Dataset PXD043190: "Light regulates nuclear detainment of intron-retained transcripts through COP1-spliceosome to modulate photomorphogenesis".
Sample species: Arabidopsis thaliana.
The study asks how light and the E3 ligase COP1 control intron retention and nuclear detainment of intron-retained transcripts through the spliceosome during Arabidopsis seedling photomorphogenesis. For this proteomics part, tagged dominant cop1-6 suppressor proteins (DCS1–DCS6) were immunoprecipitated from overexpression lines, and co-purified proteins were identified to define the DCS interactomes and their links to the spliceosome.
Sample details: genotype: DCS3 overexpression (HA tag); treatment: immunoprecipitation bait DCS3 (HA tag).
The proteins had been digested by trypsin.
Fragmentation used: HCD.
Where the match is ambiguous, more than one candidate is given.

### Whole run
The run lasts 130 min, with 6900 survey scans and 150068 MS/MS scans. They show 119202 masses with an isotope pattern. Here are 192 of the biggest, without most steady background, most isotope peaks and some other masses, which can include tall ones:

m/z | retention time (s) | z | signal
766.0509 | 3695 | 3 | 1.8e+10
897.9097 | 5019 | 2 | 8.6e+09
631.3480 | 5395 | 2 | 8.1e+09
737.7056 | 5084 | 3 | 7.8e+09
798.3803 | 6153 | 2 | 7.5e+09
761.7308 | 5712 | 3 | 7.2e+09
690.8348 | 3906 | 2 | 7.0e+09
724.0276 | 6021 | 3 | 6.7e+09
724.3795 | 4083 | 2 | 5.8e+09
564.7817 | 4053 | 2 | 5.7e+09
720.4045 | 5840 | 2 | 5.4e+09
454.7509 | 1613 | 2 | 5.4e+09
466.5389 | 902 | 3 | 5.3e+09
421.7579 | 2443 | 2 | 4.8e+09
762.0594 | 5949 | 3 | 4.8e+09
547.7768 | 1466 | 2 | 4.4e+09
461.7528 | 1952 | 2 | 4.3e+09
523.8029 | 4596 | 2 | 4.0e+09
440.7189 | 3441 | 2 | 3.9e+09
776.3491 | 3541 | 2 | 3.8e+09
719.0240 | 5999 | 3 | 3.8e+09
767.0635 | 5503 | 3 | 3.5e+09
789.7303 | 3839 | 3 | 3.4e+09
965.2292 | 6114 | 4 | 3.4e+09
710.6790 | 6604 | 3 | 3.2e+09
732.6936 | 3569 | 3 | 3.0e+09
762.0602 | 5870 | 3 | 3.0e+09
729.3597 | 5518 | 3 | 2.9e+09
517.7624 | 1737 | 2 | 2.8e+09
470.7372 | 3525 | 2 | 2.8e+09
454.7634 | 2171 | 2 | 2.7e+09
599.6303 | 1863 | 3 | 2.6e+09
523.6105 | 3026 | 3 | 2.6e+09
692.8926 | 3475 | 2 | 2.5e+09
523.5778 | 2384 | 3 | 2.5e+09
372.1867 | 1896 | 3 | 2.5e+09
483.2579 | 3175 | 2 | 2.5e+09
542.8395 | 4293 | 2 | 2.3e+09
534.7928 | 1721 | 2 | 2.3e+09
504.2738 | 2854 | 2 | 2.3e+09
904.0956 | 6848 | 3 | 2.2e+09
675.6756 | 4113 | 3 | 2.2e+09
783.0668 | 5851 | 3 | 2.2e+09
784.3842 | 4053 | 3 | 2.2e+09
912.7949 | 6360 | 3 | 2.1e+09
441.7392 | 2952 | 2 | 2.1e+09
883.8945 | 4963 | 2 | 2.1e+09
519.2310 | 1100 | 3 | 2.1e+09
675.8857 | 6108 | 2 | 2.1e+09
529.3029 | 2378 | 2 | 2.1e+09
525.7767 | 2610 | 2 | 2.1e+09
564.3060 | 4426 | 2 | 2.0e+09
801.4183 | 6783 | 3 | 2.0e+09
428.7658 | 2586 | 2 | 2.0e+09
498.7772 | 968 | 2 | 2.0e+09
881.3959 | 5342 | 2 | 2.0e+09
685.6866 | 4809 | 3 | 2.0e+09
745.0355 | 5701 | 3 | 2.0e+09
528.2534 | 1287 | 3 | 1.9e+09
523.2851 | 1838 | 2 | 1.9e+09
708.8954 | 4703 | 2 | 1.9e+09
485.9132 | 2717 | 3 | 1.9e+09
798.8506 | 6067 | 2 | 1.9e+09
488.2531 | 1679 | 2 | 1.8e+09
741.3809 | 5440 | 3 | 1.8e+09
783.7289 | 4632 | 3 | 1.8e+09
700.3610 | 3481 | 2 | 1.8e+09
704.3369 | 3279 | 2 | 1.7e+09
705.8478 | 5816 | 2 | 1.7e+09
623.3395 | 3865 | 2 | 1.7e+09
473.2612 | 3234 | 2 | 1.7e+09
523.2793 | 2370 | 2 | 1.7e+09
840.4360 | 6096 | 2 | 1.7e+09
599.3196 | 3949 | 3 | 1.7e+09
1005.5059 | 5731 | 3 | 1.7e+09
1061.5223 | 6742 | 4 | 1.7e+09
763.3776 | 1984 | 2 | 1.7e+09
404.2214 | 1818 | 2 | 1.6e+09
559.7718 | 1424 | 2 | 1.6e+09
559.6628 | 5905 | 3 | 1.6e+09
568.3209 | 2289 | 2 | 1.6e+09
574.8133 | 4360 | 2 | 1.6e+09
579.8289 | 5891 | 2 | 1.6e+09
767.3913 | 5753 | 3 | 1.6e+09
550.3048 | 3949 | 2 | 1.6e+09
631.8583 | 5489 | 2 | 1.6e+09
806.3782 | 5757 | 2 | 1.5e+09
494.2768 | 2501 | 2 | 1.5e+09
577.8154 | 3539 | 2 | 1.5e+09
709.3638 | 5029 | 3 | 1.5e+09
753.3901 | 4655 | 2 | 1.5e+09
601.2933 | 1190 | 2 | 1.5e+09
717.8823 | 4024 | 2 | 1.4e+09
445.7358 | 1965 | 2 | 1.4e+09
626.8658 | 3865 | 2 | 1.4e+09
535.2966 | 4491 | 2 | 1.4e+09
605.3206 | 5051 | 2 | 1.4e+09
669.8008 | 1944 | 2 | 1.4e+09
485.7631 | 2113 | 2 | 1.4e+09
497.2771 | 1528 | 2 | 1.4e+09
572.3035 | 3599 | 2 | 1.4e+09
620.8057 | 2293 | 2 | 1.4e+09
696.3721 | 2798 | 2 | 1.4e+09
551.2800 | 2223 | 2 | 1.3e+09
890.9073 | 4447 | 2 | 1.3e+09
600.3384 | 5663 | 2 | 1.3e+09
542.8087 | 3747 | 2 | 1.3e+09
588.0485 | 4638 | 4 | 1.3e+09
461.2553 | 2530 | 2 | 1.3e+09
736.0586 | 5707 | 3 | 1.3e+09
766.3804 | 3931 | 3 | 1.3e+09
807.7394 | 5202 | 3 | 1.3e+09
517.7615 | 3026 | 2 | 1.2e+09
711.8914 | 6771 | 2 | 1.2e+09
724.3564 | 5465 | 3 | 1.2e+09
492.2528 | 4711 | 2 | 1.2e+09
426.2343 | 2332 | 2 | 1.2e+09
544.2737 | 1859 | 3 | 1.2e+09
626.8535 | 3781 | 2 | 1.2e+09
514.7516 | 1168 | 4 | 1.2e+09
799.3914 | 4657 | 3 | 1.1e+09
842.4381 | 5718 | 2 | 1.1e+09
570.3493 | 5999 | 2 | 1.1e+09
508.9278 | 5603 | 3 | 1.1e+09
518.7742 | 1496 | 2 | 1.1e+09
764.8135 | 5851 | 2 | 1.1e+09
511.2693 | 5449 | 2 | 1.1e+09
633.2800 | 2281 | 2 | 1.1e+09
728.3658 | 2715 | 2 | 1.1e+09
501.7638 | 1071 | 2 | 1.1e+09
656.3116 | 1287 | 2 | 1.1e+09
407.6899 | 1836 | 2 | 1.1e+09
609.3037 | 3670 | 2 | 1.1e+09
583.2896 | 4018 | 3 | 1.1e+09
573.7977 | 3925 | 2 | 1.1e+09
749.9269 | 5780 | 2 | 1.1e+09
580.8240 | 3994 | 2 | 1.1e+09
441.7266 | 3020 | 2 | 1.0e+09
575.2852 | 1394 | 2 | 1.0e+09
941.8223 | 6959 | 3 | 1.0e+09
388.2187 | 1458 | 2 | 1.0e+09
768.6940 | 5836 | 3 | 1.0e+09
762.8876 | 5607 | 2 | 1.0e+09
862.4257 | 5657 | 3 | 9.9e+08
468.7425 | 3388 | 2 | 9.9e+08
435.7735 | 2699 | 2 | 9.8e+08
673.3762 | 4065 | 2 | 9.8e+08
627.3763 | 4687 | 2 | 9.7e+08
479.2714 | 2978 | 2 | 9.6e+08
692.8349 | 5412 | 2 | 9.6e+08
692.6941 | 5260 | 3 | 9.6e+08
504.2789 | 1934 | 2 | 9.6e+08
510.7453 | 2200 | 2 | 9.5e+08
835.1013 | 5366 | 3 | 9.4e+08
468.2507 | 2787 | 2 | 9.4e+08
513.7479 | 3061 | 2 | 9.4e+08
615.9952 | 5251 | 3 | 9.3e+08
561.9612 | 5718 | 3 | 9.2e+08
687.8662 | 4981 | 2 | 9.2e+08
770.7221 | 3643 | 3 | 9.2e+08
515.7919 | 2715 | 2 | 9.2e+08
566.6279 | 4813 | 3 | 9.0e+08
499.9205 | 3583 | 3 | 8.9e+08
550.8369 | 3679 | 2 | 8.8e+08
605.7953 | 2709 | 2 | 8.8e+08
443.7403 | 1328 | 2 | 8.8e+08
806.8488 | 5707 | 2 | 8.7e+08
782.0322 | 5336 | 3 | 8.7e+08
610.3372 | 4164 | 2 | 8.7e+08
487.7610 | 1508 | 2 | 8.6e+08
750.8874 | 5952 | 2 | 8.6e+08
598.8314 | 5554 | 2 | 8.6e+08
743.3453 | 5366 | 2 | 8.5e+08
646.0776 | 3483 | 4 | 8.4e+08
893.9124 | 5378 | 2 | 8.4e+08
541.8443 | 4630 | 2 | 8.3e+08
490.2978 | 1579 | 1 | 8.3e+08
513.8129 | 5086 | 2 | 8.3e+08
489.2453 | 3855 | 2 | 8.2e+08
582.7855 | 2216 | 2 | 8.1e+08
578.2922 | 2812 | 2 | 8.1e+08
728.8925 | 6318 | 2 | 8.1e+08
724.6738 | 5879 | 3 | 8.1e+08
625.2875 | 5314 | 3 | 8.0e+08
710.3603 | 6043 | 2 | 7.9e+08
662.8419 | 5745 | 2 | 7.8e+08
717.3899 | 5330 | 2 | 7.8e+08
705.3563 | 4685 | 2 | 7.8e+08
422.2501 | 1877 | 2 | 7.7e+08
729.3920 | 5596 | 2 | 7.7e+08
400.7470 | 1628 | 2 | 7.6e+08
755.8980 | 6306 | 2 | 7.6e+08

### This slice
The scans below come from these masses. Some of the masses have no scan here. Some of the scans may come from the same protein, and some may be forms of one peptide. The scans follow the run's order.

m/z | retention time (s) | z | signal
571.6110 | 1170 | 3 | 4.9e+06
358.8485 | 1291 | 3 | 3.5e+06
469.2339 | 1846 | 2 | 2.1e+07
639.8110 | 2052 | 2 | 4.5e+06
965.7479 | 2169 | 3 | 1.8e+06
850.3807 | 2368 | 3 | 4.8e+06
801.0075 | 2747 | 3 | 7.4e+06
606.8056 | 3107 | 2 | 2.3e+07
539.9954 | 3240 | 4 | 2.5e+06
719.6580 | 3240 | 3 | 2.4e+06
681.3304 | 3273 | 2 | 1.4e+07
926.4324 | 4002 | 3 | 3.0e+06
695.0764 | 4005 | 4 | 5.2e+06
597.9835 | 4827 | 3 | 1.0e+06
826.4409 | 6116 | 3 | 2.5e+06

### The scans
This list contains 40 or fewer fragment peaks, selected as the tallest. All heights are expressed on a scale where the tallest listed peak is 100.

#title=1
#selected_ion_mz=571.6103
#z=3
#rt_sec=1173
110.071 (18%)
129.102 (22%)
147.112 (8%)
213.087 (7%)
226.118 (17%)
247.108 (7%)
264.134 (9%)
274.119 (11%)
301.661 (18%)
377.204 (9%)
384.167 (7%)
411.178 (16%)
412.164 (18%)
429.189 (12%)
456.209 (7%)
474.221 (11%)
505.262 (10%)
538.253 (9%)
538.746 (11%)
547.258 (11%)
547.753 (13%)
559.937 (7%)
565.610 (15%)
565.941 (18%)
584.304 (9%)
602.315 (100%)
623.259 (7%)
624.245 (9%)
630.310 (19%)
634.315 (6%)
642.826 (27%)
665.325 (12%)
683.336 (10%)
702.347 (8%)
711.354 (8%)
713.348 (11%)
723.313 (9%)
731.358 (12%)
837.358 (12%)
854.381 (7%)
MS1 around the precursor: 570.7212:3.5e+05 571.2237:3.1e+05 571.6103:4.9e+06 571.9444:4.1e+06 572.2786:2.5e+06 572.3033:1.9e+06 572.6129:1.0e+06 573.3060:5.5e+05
Proposed sequence: QYHPDVNKEPGATEK (0.99)
From: Uncharacterized protein (At1g80030, A0A654EVN8)
Interpreted peaks: 110.071 [immonium H] | 129.102 [y1-18] | 147.112 [y1] | 213.087 [int(PD)] | 226.118 [int(PGA)] | 264.134 [a2] | 274.119 [b2-18] | 301.661 [y6^2] | 377.204 [y3] | 411.178 [b3-18] | 412.164 [b3-17] | 429.189 [b3] | 456.209 [int(PGATE)] | 505.262 [y5] | 547.258 [b9-18^2] | 547.753 [b9-17^2] | 565.610 [p-18^3] | 565.941 [p-17^3] | 584.304 [y6-18] | 602.315 [y6] | 623.259 [b5-18] | 624.245 [b5-17] | 634.315 [y12-17^2] | 642.826 [y12^2] | 683.336 [int(PDVNKE)] | 702.347 [y13-18^2] | 711.354 [y13^2] | 713.348 [y7-18] | 723.313 [b6-17] | 731.358 [y7] | 837.358 [b7-17] | 854.381 [b7]

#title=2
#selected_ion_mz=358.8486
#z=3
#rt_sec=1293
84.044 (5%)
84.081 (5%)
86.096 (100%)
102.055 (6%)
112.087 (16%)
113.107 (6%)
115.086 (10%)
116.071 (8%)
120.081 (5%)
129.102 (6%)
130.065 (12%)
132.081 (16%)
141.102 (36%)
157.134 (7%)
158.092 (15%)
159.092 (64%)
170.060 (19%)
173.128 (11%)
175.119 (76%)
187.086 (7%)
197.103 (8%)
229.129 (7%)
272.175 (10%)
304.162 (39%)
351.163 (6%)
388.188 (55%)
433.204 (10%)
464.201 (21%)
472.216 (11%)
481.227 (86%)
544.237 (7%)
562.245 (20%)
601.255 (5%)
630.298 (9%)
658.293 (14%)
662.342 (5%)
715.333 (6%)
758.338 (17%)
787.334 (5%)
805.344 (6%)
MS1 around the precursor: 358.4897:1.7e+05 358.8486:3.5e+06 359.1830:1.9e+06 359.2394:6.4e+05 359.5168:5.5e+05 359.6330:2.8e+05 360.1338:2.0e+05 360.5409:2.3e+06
Proposed sequence: unidentified

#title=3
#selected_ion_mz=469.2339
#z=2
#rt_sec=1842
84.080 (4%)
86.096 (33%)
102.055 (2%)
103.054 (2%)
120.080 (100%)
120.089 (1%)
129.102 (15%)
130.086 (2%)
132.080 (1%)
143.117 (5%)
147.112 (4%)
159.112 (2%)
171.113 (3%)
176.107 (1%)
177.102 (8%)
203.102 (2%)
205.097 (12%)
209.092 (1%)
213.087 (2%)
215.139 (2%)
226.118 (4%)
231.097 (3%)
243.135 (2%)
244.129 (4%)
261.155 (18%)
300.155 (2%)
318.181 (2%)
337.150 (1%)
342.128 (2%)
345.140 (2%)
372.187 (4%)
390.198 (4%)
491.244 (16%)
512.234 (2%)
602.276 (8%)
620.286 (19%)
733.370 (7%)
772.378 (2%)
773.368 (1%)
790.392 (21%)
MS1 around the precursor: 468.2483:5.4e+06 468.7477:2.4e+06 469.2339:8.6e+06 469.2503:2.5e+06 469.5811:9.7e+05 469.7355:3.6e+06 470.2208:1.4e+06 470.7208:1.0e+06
Proposed sequence: FGIETENK (0.99)
From: Jacalin-related lectin 5 (JAL5, Q9ZU23)
Interpreted peaks: 84.080 [immonium K-17] | 86.096 [immonium L/I] | 102.055 [immonium E] | 120.080 [immonium F] | 129.102 [y1-18] | 130.086 [y1-17] | 143.117 [int(GI-28)] | 147.112 [y1] | 171.113 [int(GI)] | 177.102 [a2] | 203.102 [int(ET-28)] | 205.097 [b2] | 213.087 [int(ET-18)] | 215.139 [int(IE-28)] | 231.097 [int(ET)] | 243.135 [int(IE)] | 244.129 [y2-17] | 261.155 [y2] | 300.155 [int(GIE)] | 318.181 [b3] | 345.140 [int(TEN)] | 372.187 [y3-18] | 390.198 [y3] | 491.244 [y4] | 602.276 [y5-18] | 620.286 [y5] | 733.370 [y6] | 772.378 [y7-18] | 773.368 [y7-17] | 790.392 [y7]

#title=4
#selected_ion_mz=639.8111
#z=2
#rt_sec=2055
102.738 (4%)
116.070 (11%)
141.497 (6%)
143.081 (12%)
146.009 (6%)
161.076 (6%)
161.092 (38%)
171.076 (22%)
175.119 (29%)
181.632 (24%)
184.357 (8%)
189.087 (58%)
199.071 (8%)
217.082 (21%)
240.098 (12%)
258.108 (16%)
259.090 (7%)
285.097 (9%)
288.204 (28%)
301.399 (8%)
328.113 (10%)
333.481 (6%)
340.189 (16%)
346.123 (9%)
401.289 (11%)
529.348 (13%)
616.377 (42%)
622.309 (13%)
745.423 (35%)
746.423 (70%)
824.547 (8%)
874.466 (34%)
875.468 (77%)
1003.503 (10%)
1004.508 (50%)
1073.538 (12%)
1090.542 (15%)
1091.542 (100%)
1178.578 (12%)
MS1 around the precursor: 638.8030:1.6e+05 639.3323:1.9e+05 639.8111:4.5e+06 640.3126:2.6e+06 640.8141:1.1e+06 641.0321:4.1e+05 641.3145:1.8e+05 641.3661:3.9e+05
Proposed sequence: TSSEEESQILR (0.99)
From: hypothetical protein (At4g28210, A0A7G2F1D8)
Interpreted peaks: 161.092 [a2] | 171.076 [b2-18] | 175.119 [y1] | 189.087 [b2] | 199.071 [int(SE-18)] | 217.082 [int(SE)] | 258.108 [b3-18] | 288.204 [y2] | 328.113 [int(SEE-18)] | 346.123 [int(SEE)] | 401.289 [y3] | 529.348 [y4] | 616.377 [y5] | 745.423 [y6] | 874.466 [y7] | 1003.503 [y8] | 1090.542 [y9]

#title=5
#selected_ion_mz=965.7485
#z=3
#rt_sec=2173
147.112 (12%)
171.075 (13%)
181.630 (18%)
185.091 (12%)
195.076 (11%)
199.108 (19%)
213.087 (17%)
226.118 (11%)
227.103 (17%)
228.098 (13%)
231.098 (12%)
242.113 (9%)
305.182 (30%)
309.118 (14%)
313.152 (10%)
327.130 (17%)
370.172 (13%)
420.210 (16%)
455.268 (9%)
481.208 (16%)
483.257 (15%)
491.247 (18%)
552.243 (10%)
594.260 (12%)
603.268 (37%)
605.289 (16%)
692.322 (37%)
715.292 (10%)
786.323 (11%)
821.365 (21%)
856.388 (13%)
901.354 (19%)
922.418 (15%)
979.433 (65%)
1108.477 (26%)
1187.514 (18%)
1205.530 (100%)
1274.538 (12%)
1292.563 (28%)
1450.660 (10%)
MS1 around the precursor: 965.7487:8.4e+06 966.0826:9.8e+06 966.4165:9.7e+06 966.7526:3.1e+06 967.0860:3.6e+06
Proposed sequence: ETNPGASGIGNSDGSTGTSPEGTESNADGTK (0.90)
From: Jacalin-related lectin 5 (JAL5, Q9ZU23)
Interpreted peaks: 147.112 [y1] | 185.091 [int(SP)] | 199.108 [int(PE-28)] | 213.087 [b2-18] | 226.118 [int(PGA)] | 227.103 [int(PE)] | 231.098 [b2] | 305.182 [y3] | 313.152 [int(TNP)] | 327.130 [b3-18] | 370.172 [int(TNPG)] | 420.210 [y4] | 481.208 [b5-18] | 483.257 [int(PGASGI)] | 491.247 [y5] | 552.243 [b6-18] | 594.260 [y12-18^2] | 603.268 [y12^2] | 605.289 [y6] | 692.322 [y7] | 821.365 [y8] | 922.418 [y9] | 979.433 [y10] | 1108.477 [y11] | 1187.514 [y12-18] | 1205.530 [y12] | 1292.563 [y13]

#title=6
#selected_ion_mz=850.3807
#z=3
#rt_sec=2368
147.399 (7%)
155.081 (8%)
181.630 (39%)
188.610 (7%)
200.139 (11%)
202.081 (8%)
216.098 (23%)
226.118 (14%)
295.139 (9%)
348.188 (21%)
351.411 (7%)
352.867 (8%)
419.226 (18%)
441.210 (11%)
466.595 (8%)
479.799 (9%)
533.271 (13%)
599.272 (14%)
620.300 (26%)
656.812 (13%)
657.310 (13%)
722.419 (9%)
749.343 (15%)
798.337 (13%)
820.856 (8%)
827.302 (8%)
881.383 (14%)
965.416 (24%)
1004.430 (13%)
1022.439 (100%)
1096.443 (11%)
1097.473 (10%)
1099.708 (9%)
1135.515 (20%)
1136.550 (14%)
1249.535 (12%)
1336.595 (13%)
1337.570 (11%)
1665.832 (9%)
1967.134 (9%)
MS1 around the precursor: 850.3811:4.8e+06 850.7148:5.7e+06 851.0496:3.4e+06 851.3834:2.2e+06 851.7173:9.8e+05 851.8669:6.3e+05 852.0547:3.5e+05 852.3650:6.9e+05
Proposed sequence: TNPGASAGGNGETVSNIGDTESNAGGSK (0.90)
From: Jacalin-related lectin 5 (JAL5, Q9ZU23)
Interpreted peaks: 155.081 [int(PG)] | 202.081 [int(SN)] | 216.098 [b2] | 226.118 [int(PGA)] | 295.139 [b3-18] | 348.188 [y4] | 419.226 [y5] | 441.210 [b5] | 533.271 [y6] | 599.272 [b7] | 620.300 [y7] | 749.343 [y8] | 965.416 [y10] | 1004.430 [y11-18] | 1022.439 [y11] | 1135.515 [y12] | 1336.595 [y14]

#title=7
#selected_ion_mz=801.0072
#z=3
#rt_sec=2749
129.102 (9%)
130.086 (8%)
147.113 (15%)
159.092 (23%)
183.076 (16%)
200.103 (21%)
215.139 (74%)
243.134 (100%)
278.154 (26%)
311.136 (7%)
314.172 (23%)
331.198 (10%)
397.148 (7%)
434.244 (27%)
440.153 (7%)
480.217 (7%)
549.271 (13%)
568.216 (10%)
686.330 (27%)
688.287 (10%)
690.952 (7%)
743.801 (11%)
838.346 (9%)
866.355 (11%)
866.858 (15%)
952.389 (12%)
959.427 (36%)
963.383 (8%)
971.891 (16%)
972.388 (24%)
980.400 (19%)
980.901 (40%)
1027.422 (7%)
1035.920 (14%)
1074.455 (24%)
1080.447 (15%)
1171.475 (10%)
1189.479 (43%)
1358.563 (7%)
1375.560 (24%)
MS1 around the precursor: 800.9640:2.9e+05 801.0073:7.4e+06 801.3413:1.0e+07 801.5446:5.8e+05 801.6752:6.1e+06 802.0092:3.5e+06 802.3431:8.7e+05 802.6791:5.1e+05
Proposed sequence: LEAQGGNGGNQWDDGTDHDGVMK (0.99)
From: Jacalin-related lectin 5 (JAL5, Q9ZU23)
Interpreted peaks: 129.102 [y1-18] | 130.086 [y1-17] | 147.113 [y1] | 159.092 [immonium W] | 200.103 [int(AQ)] | 215.139 [a2] | 243.134 [b2] | 278.154 [y2] | 314.172 [b3] | 434.244 [y4] | 480.217 [y9^2] | 549.271 [y5] | 686.330 [y6] | 688.287 [y12^2] | 743.801 [y13-17^2] | 866.355 [y16^2] | 866.858 [y16^2+i] | 959.427 [y9] | 971.891 [y19-17^2] | 972.388 [y19-17^2+i] | 980.400 [y19^2] | 980.901 [y19^2+i] | 1035.920 [y20-17^2] | 1074.455 [y10] | 1171.475 [y11-18] | 1189.479 [y11] | 1375.560 [y12]

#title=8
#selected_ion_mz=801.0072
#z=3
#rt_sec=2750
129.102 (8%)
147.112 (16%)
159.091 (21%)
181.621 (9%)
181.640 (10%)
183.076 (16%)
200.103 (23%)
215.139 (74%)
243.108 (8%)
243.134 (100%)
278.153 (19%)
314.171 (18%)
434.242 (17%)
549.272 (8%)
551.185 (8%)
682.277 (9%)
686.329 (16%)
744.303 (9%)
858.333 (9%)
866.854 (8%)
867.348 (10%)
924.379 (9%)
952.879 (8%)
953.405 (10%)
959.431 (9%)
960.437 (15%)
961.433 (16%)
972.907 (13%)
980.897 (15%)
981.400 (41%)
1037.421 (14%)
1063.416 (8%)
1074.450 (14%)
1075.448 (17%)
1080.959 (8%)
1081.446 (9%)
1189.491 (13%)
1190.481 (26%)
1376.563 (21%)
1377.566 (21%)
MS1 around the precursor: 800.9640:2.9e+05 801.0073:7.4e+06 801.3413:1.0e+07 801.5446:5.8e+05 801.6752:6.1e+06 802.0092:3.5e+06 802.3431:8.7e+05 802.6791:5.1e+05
Same precursor as scan 7 and at about the same time. Shared peaks include that scan's y1, y2, y4, y5, y6, y9, y10 and y11.
Proposed sequence: LEAQGGNGGNQWDDGTDHDGVMK (0.90)
From: Jacalin-related lectin 5 (JAL5, Q9ZU23)
Interpreted peaks: 129.102 [y1-18] | 147.112 [y1] | 159.091 [immonium W] | 200.103 [int(AQ)] | 215.139 [a2] | 243.108 [int(NQ)] | 243.134 [b2] | 278.153 [y2] | 314.171 [b3] | 434.242 [y4] | 549.272 [y5] | 686.329 [y6] | 959.431 [y9] | 1074.450 [y10] | 1075.448 [y10+i] | 1189.491 [y11]

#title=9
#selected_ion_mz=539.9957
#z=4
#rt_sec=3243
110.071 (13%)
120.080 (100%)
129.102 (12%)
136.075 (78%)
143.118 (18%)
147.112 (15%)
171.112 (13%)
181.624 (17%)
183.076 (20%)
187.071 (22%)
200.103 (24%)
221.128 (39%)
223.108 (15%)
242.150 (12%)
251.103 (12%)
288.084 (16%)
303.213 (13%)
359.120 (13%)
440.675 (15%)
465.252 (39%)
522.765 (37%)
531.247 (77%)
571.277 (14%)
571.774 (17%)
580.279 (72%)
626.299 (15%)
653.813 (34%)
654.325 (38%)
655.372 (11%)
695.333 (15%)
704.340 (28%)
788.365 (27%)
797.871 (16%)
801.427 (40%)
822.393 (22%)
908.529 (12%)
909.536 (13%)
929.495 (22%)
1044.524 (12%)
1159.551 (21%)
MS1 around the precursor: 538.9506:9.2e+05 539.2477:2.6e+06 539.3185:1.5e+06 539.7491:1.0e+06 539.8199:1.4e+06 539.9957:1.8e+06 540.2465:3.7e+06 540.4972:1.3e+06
Proposed sequence: AQGGSYGETFDDGAFDHVRK (0.90)
From: Jacalin-related lectin 5 (JAL5, Q9ZU23)
Interpreted peaks: 110.071 [immonium H] | 120.080 [immonium F] | 129.102 [y1-18] | 136.075 [immonium Y] | 147.112 [y1] | 183.076 [b2-17] | 187.071 [int(GE)] | 200.103 [b2] | 223.108 [int(SY-28)] | 251.103 [int(SY)] | 288.084 [int(DDG)] | 303.213 [y2] | 359.120 [int(DDGA)] | 465.252 [y8^2] | 522.765 [y9^2] | 571.277 [y10-18^2] | 571.774 [y10-18^2+i] | 580.279 [y10^2] | 653.813 [y11^2] | 695.333 [y12-18^2] | 704.340 [y12^2] | 788.365 [y14-18^2] | 929.495 [y8] | 1044.524 [y9] | 1159.551 [y10]

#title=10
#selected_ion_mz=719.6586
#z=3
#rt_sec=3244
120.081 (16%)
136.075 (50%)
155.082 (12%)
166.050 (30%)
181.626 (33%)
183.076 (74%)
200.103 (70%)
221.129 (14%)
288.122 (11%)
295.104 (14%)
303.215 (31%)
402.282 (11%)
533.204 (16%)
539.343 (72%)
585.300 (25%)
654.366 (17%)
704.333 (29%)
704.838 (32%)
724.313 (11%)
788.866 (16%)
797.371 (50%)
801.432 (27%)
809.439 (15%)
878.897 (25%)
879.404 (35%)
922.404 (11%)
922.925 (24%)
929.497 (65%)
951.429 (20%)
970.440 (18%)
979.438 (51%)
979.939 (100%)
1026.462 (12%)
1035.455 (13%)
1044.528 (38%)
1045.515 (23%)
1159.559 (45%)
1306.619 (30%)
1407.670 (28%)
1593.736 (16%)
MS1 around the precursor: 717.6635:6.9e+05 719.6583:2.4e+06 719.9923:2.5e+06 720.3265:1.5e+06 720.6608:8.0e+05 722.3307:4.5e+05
Same neutral mass as scan 9, in a different charge state and at about the same time. The peaks in common include that scan's b2, y2, y8, y9, y10 and y12^2.
Proposed sequence: AQGGSYGETFDDGAFDHVRK (0.99)
From: Jacalin-related lectin 5 (JAL5, Q9ZU23)
Interpreted peaks: 120.081 [immonium F] | 136.075 [immonium Y] | 183.076 [b2-17] | 200.103 [b2] | 288.122 [int(GET)] | 303.215 [y2] | 402.282 [y3] | 539.343 [y4] | 654.366 [y5] | 704.333 [y12^2] | 704.838 [y12^2+i] | 788.866 [y14-17^2] | 797.371 [y14^2] | 801.432 [y6] | 878.897 [y15^2] | 879.404 [y15^2+i] | 922.404 [y16^2] | 929.497 [y8] | 970.440 [y18-18^2] | 979.438 [y18^2] | 979.939 [y18^2+i] | 1044.528 [y9] | 1159.559 [y10] | 1306.619 [y11] | 1407.670 [y12] | 1593.736 [y14]

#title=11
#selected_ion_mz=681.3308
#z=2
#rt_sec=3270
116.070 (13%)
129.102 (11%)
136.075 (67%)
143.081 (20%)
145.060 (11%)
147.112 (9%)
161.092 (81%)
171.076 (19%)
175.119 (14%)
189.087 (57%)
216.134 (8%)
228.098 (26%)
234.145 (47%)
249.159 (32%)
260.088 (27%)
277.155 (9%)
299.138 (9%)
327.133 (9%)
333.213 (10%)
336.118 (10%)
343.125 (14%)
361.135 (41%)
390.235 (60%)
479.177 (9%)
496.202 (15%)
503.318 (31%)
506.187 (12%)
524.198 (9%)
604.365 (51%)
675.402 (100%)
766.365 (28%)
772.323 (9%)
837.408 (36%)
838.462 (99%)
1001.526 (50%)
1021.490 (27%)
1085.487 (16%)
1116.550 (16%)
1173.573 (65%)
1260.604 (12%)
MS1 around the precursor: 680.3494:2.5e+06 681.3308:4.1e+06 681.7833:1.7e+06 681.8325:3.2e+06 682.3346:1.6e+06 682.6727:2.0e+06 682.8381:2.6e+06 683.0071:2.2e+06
Proposed sequence: TSGDYYATLGVSK (0.99)
From: Uncharacterized protein (At1g80030, A0A654EVN8)
Interpreted peaks: 129.102 [y1-18] | 136.075 [immonium Y] | 145.060 [int(SG)] | 147.112 [y1] | 161.092 [a2] | 171.076 [b2-18] | 189.087 [b2] | 216.134 [y2-18] | 228.098 [b3-18] | 234.145 [y2] | 260.088 [int(SGD)] | 299.138 [int(YY-28)] | 327.133 [int(YY)] | 333.213 [y3] | 336.118 [int(GDY)] | 343.125 [b4-18] | 361.135 [b4] | 390.235 [y4] | 496.202 [a5] | 503.318 [y5] | 506.187 [b5-18] | 524.198 [b5] | 604.365 [y6] | 675.402 [y7] | 838.462 [y8] | 1001.526 [y9] | 1116.550 [y10] | 1173.573 [y11] | 1260.604 [y12]

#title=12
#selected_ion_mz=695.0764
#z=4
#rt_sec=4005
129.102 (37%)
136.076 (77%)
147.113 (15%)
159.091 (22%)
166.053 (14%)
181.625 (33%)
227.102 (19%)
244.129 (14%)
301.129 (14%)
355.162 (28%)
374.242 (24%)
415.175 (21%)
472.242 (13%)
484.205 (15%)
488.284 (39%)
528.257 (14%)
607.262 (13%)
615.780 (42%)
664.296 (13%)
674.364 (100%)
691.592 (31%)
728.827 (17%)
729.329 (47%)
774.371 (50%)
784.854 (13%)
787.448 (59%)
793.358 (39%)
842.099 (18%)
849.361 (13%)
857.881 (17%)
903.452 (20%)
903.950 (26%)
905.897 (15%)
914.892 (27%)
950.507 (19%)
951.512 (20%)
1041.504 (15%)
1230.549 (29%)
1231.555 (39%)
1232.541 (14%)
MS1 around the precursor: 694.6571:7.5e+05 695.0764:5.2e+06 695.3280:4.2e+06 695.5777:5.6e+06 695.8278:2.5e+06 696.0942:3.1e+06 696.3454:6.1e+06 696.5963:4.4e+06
Proposed sequence: KDEVKEENEEPEQENYLWNNIK (0.99)
From: Uncharacterized protein (At1g80030, A0A654EVN8)
Interpreted peaks: 129.102 [y1-18] | 136.076 [immonium Y] | 147.113 [y1] | 159.091 [immonium W] | 227.102 [b2-17] | 244.129 [b2] | 301.129 [int(WN)] | 355.162 [b3-18] | 374.242 [y3] | 415.175 [int(WNN)] | 472.242 [b4] | 484.205 [int(EPEQ)] | 488.284 [y4] | 528.257 [int(LWNN)] | 607.262 [b10-17^2] | 615.780 [b10^2] | 664.296 [b11^2] | 674.364 [y5] | 728.827 [b12^2] | 774.371 [y12^2] | 787.448 [y6] | 905.897 [b15-17^2] | 950.507 [y7] | 951.512 [y7+i] | 1230.549 [b10] | 1231.555 [b10+i]

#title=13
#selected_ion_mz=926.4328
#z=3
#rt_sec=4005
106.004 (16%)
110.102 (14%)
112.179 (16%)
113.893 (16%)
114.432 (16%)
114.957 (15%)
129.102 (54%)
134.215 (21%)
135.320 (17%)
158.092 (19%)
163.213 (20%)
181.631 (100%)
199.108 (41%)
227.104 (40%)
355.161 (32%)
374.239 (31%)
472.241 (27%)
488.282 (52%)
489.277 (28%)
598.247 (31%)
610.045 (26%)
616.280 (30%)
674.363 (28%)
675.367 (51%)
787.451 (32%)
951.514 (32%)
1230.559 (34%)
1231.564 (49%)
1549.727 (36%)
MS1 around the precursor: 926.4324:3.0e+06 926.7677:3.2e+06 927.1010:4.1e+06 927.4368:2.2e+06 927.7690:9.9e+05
Same neutral mass as scan 12, at another charge and at about the same time. The peaks in common include that scan's b4, b10, y3, y4, y5 and y6.
Proposed sequence: KDEVKEENEEPEQENYLWNNIK (0.90)
From: Uncharacterized protein (At1g80030, A0A654EVN8)
Interpreted peaks: 129.102 [y1-18] | 227.104 [b2-17] | 355.161 [b3-18] | 374.239 [y3] | 472.241 [b4] | 488.282 [y4] | 598.247 [int(PEQEN)] | 674.363 [y5] | 787.451 [y6] | 1230.559 [b10] | 1231.564 [b10+i]

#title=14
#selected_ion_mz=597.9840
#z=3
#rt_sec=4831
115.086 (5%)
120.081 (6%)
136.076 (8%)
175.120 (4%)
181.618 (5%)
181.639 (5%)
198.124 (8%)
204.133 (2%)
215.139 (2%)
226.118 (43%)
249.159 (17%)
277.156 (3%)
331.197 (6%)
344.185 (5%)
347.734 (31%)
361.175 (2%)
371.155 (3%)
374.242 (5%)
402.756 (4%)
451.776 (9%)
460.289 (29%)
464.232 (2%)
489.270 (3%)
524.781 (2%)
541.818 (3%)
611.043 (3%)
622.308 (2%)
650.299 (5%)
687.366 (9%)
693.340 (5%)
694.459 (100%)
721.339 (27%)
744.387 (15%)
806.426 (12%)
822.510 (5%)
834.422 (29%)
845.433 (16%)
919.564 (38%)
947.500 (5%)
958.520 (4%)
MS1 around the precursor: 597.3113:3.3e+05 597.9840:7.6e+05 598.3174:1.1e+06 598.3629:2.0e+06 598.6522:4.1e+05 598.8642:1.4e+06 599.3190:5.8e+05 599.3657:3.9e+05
Proposed sequence: RYGSWAIITGPTDGIGK (0.99)
From: Very-long-chain 3-oxoacyl-CoA reductase 1 (KCR1, Q8L9C4)
Interpreted peaks: 136.076 [immonium Y] | 204.133 [y2] | 344.185 [y7^2] | 361.175 [b6^2] | 371.155 [int(GPTD)] | 374.242 [y4] | 464.232 [b4] | 489.270 [y5] | 524.781 [b9^2] | 622.308 [a5] | 650.299 [b5] | 687.366 [y7] | 693.340 [a6] | 721.339 [b6] | 744.387 [y8] | 806.426 [a7] | 834.422 [b7] | 845.433 [y9] | 947.500 [b8] | 958.520 [y10]

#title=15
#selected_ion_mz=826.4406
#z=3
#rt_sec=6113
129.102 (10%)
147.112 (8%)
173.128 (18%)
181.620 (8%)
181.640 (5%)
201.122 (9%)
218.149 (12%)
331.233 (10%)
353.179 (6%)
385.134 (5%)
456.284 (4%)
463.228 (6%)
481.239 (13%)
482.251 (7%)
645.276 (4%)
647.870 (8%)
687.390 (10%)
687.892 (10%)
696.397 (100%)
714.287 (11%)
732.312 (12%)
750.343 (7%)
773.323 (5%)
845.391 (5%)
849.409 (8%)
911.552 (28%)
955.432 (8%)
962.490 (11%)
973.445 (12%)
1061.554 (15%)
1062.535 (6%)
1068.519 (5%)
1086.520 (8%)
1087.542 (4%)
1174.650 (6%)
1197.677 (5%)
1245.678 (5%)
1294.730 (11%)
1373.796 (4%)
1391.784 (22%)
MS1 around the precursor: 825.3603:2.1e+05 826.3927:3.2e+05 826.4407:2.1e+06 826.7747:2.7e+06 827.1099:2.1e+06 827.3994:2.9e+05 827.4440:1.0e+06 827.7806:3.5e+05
Proposed sequence: TVEGDTELQIPPGTQPGDVLVLAK (0.90)
From: Uncharacterized protein (At1g80030, A0A654EVN8)
Interpreted peaks: 129.102 [y1-18] | 147.112 [y1] | 173.128 [a2] | 201.122 [b2] | 218.149 [y2] | 331.233 [y3] | 353.179 [int(PPGT)] | 456.284 [y9^2] | 481.239 [int(PPGTQ)] | 647.870 [y13^2] | 687.390 [y14-18^2] | 687.892 [y14-18^2+i] | 696.397 [y14^2] | 714.287 [b7-18] | 845.391 [b8] | 911.552 [y9] | 955.432 [b9-18] | 973.445 [b9] | 1068.519 [b10-18] | 1086.520 [b10] | 1197.677 [y12] | 1294.730 [y13] | 1391.784 [y14]

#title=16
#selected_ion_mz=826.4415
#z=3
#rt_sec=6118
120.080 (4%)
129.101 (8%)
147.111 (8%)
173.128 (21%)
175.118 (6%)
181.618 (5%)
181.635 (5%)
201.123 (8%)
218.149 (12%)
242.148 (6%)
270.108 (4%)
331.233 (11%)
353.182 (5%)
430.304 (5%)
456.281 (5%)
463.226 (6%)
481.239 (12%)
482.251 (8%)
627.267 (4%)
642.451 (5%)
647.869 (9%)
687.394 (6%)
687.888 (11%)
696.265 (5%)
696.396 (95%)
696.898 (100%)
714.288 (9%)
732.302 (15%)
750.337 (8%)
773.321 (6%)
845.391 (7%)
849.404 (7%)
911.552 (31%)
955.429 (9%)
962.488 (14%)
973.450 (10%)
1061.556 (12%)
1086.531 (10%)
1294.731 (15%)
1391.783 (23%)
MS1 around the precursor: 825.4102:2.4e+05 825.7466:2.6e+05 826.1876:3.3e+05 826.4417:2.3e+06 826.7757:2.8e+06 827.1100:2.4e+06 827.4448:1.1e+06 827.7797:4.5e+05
Same precursor as scan 15 and at about the same time. Recurring here: that scan's y2, y3, y9, y9^2, y13, y13^2, y14 and y14^2.
Proposed sequence: TVEGDTELQIPPGTQPGDVLVLAK (0.99)
From: Uncharacterized protein (At1g80030, A0A654EVN8)
Interpreted peaks: 129.101 [y1-18] | 147.111 [y1] | 173.128 [a2] | 201.123 [b2] | 218.149 [y2] | 242.148 [int(LQ)] | 270.108 [int(PGD)] | 331.233 [y3] | 353.182 [int(PPGT)] | 430.304 [y4] | 456.281 [y9^2] | 481.239 [int(PPGTQ)] | 642.451 [y6] | 647.869 [y13^2] | 687.394 [y14-18^2] | 687.888 [y14-17^2] | 696.396 [y14^2] | 696.898 [y14^2+i] | 714.288 [b7-18] | 732.302 [b7] | 845.391 [b8] | 911.552 [y9] | 955.429 [b9-18] | 973.450 [b9] | 1086.531 [b10] | 1294.731 [y13] | 1391.783 [y14]

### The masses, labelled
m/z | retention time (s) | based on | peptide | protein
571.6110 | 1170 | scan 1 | QYHPDVNKEPGATEK | Uncharacterized protein (A0A654EVN8)
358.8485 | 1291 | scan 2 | unassigned | -
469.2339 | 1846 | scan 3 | FGIETENK | JAL5
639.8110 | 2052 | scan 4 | TSSEEESQILR | hypothetical protein (A0A7G2F1D8)
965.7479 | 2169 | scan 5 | ETNPGASGIGNSDGSTGTSPEGTESNADGTK | JAL5
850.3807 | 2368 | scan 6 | TNPGASAGGNGETVSNIGDTESNAGGSK | JAL5
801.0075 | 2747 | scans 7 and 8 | LEAQGGNGGNQWDDGTDHDGVMK | JAL5
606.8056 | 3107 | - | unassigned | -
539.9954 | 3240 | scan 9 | AQGGSYGETFDDGAFDHVRK | JAL5
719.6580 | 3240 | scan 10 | AQGGSYGETFDDGAFDHVRK | JAL5
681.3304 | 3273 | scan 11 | TSGDYYATLGVSK | Uncharacterized protein (A0A654EVN8)
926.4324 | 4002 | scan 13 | KDEVKEENEEPEQENYLWNNIK | Uncharacterized protein (A0A654EVN8)
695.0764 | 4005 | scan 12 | KDEVKEENEEPEQENYLWNNIK | Uncharacterized protein (A0A654EVN8)
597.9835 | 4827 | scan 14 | RYGSWAIITGPTDGIGK | KCR1
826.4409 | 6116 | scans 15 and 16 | TVEGDTELQIPPGTQPGDVLVLAK | Uncharacterized protein (A0A654EVN8)

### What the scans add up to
- Scans 1, 11, 12, 13, 15 and 16: 4 peptides of Uncharacterized protein (At1g80030, A0A654EVN8). These scans cover residues 72-84, 101-115, 366-389 and 461-482 of its 500 residues.
- Scans 3, 5, 6, 7, 8, 9 and 10: 5 peptides of Jacalin-related lectin 5 (JAL5, Q9ZU23). These scans cover residues 264-291, 380-410, 433-455, 589-608 and 689-696 of its 730 residues.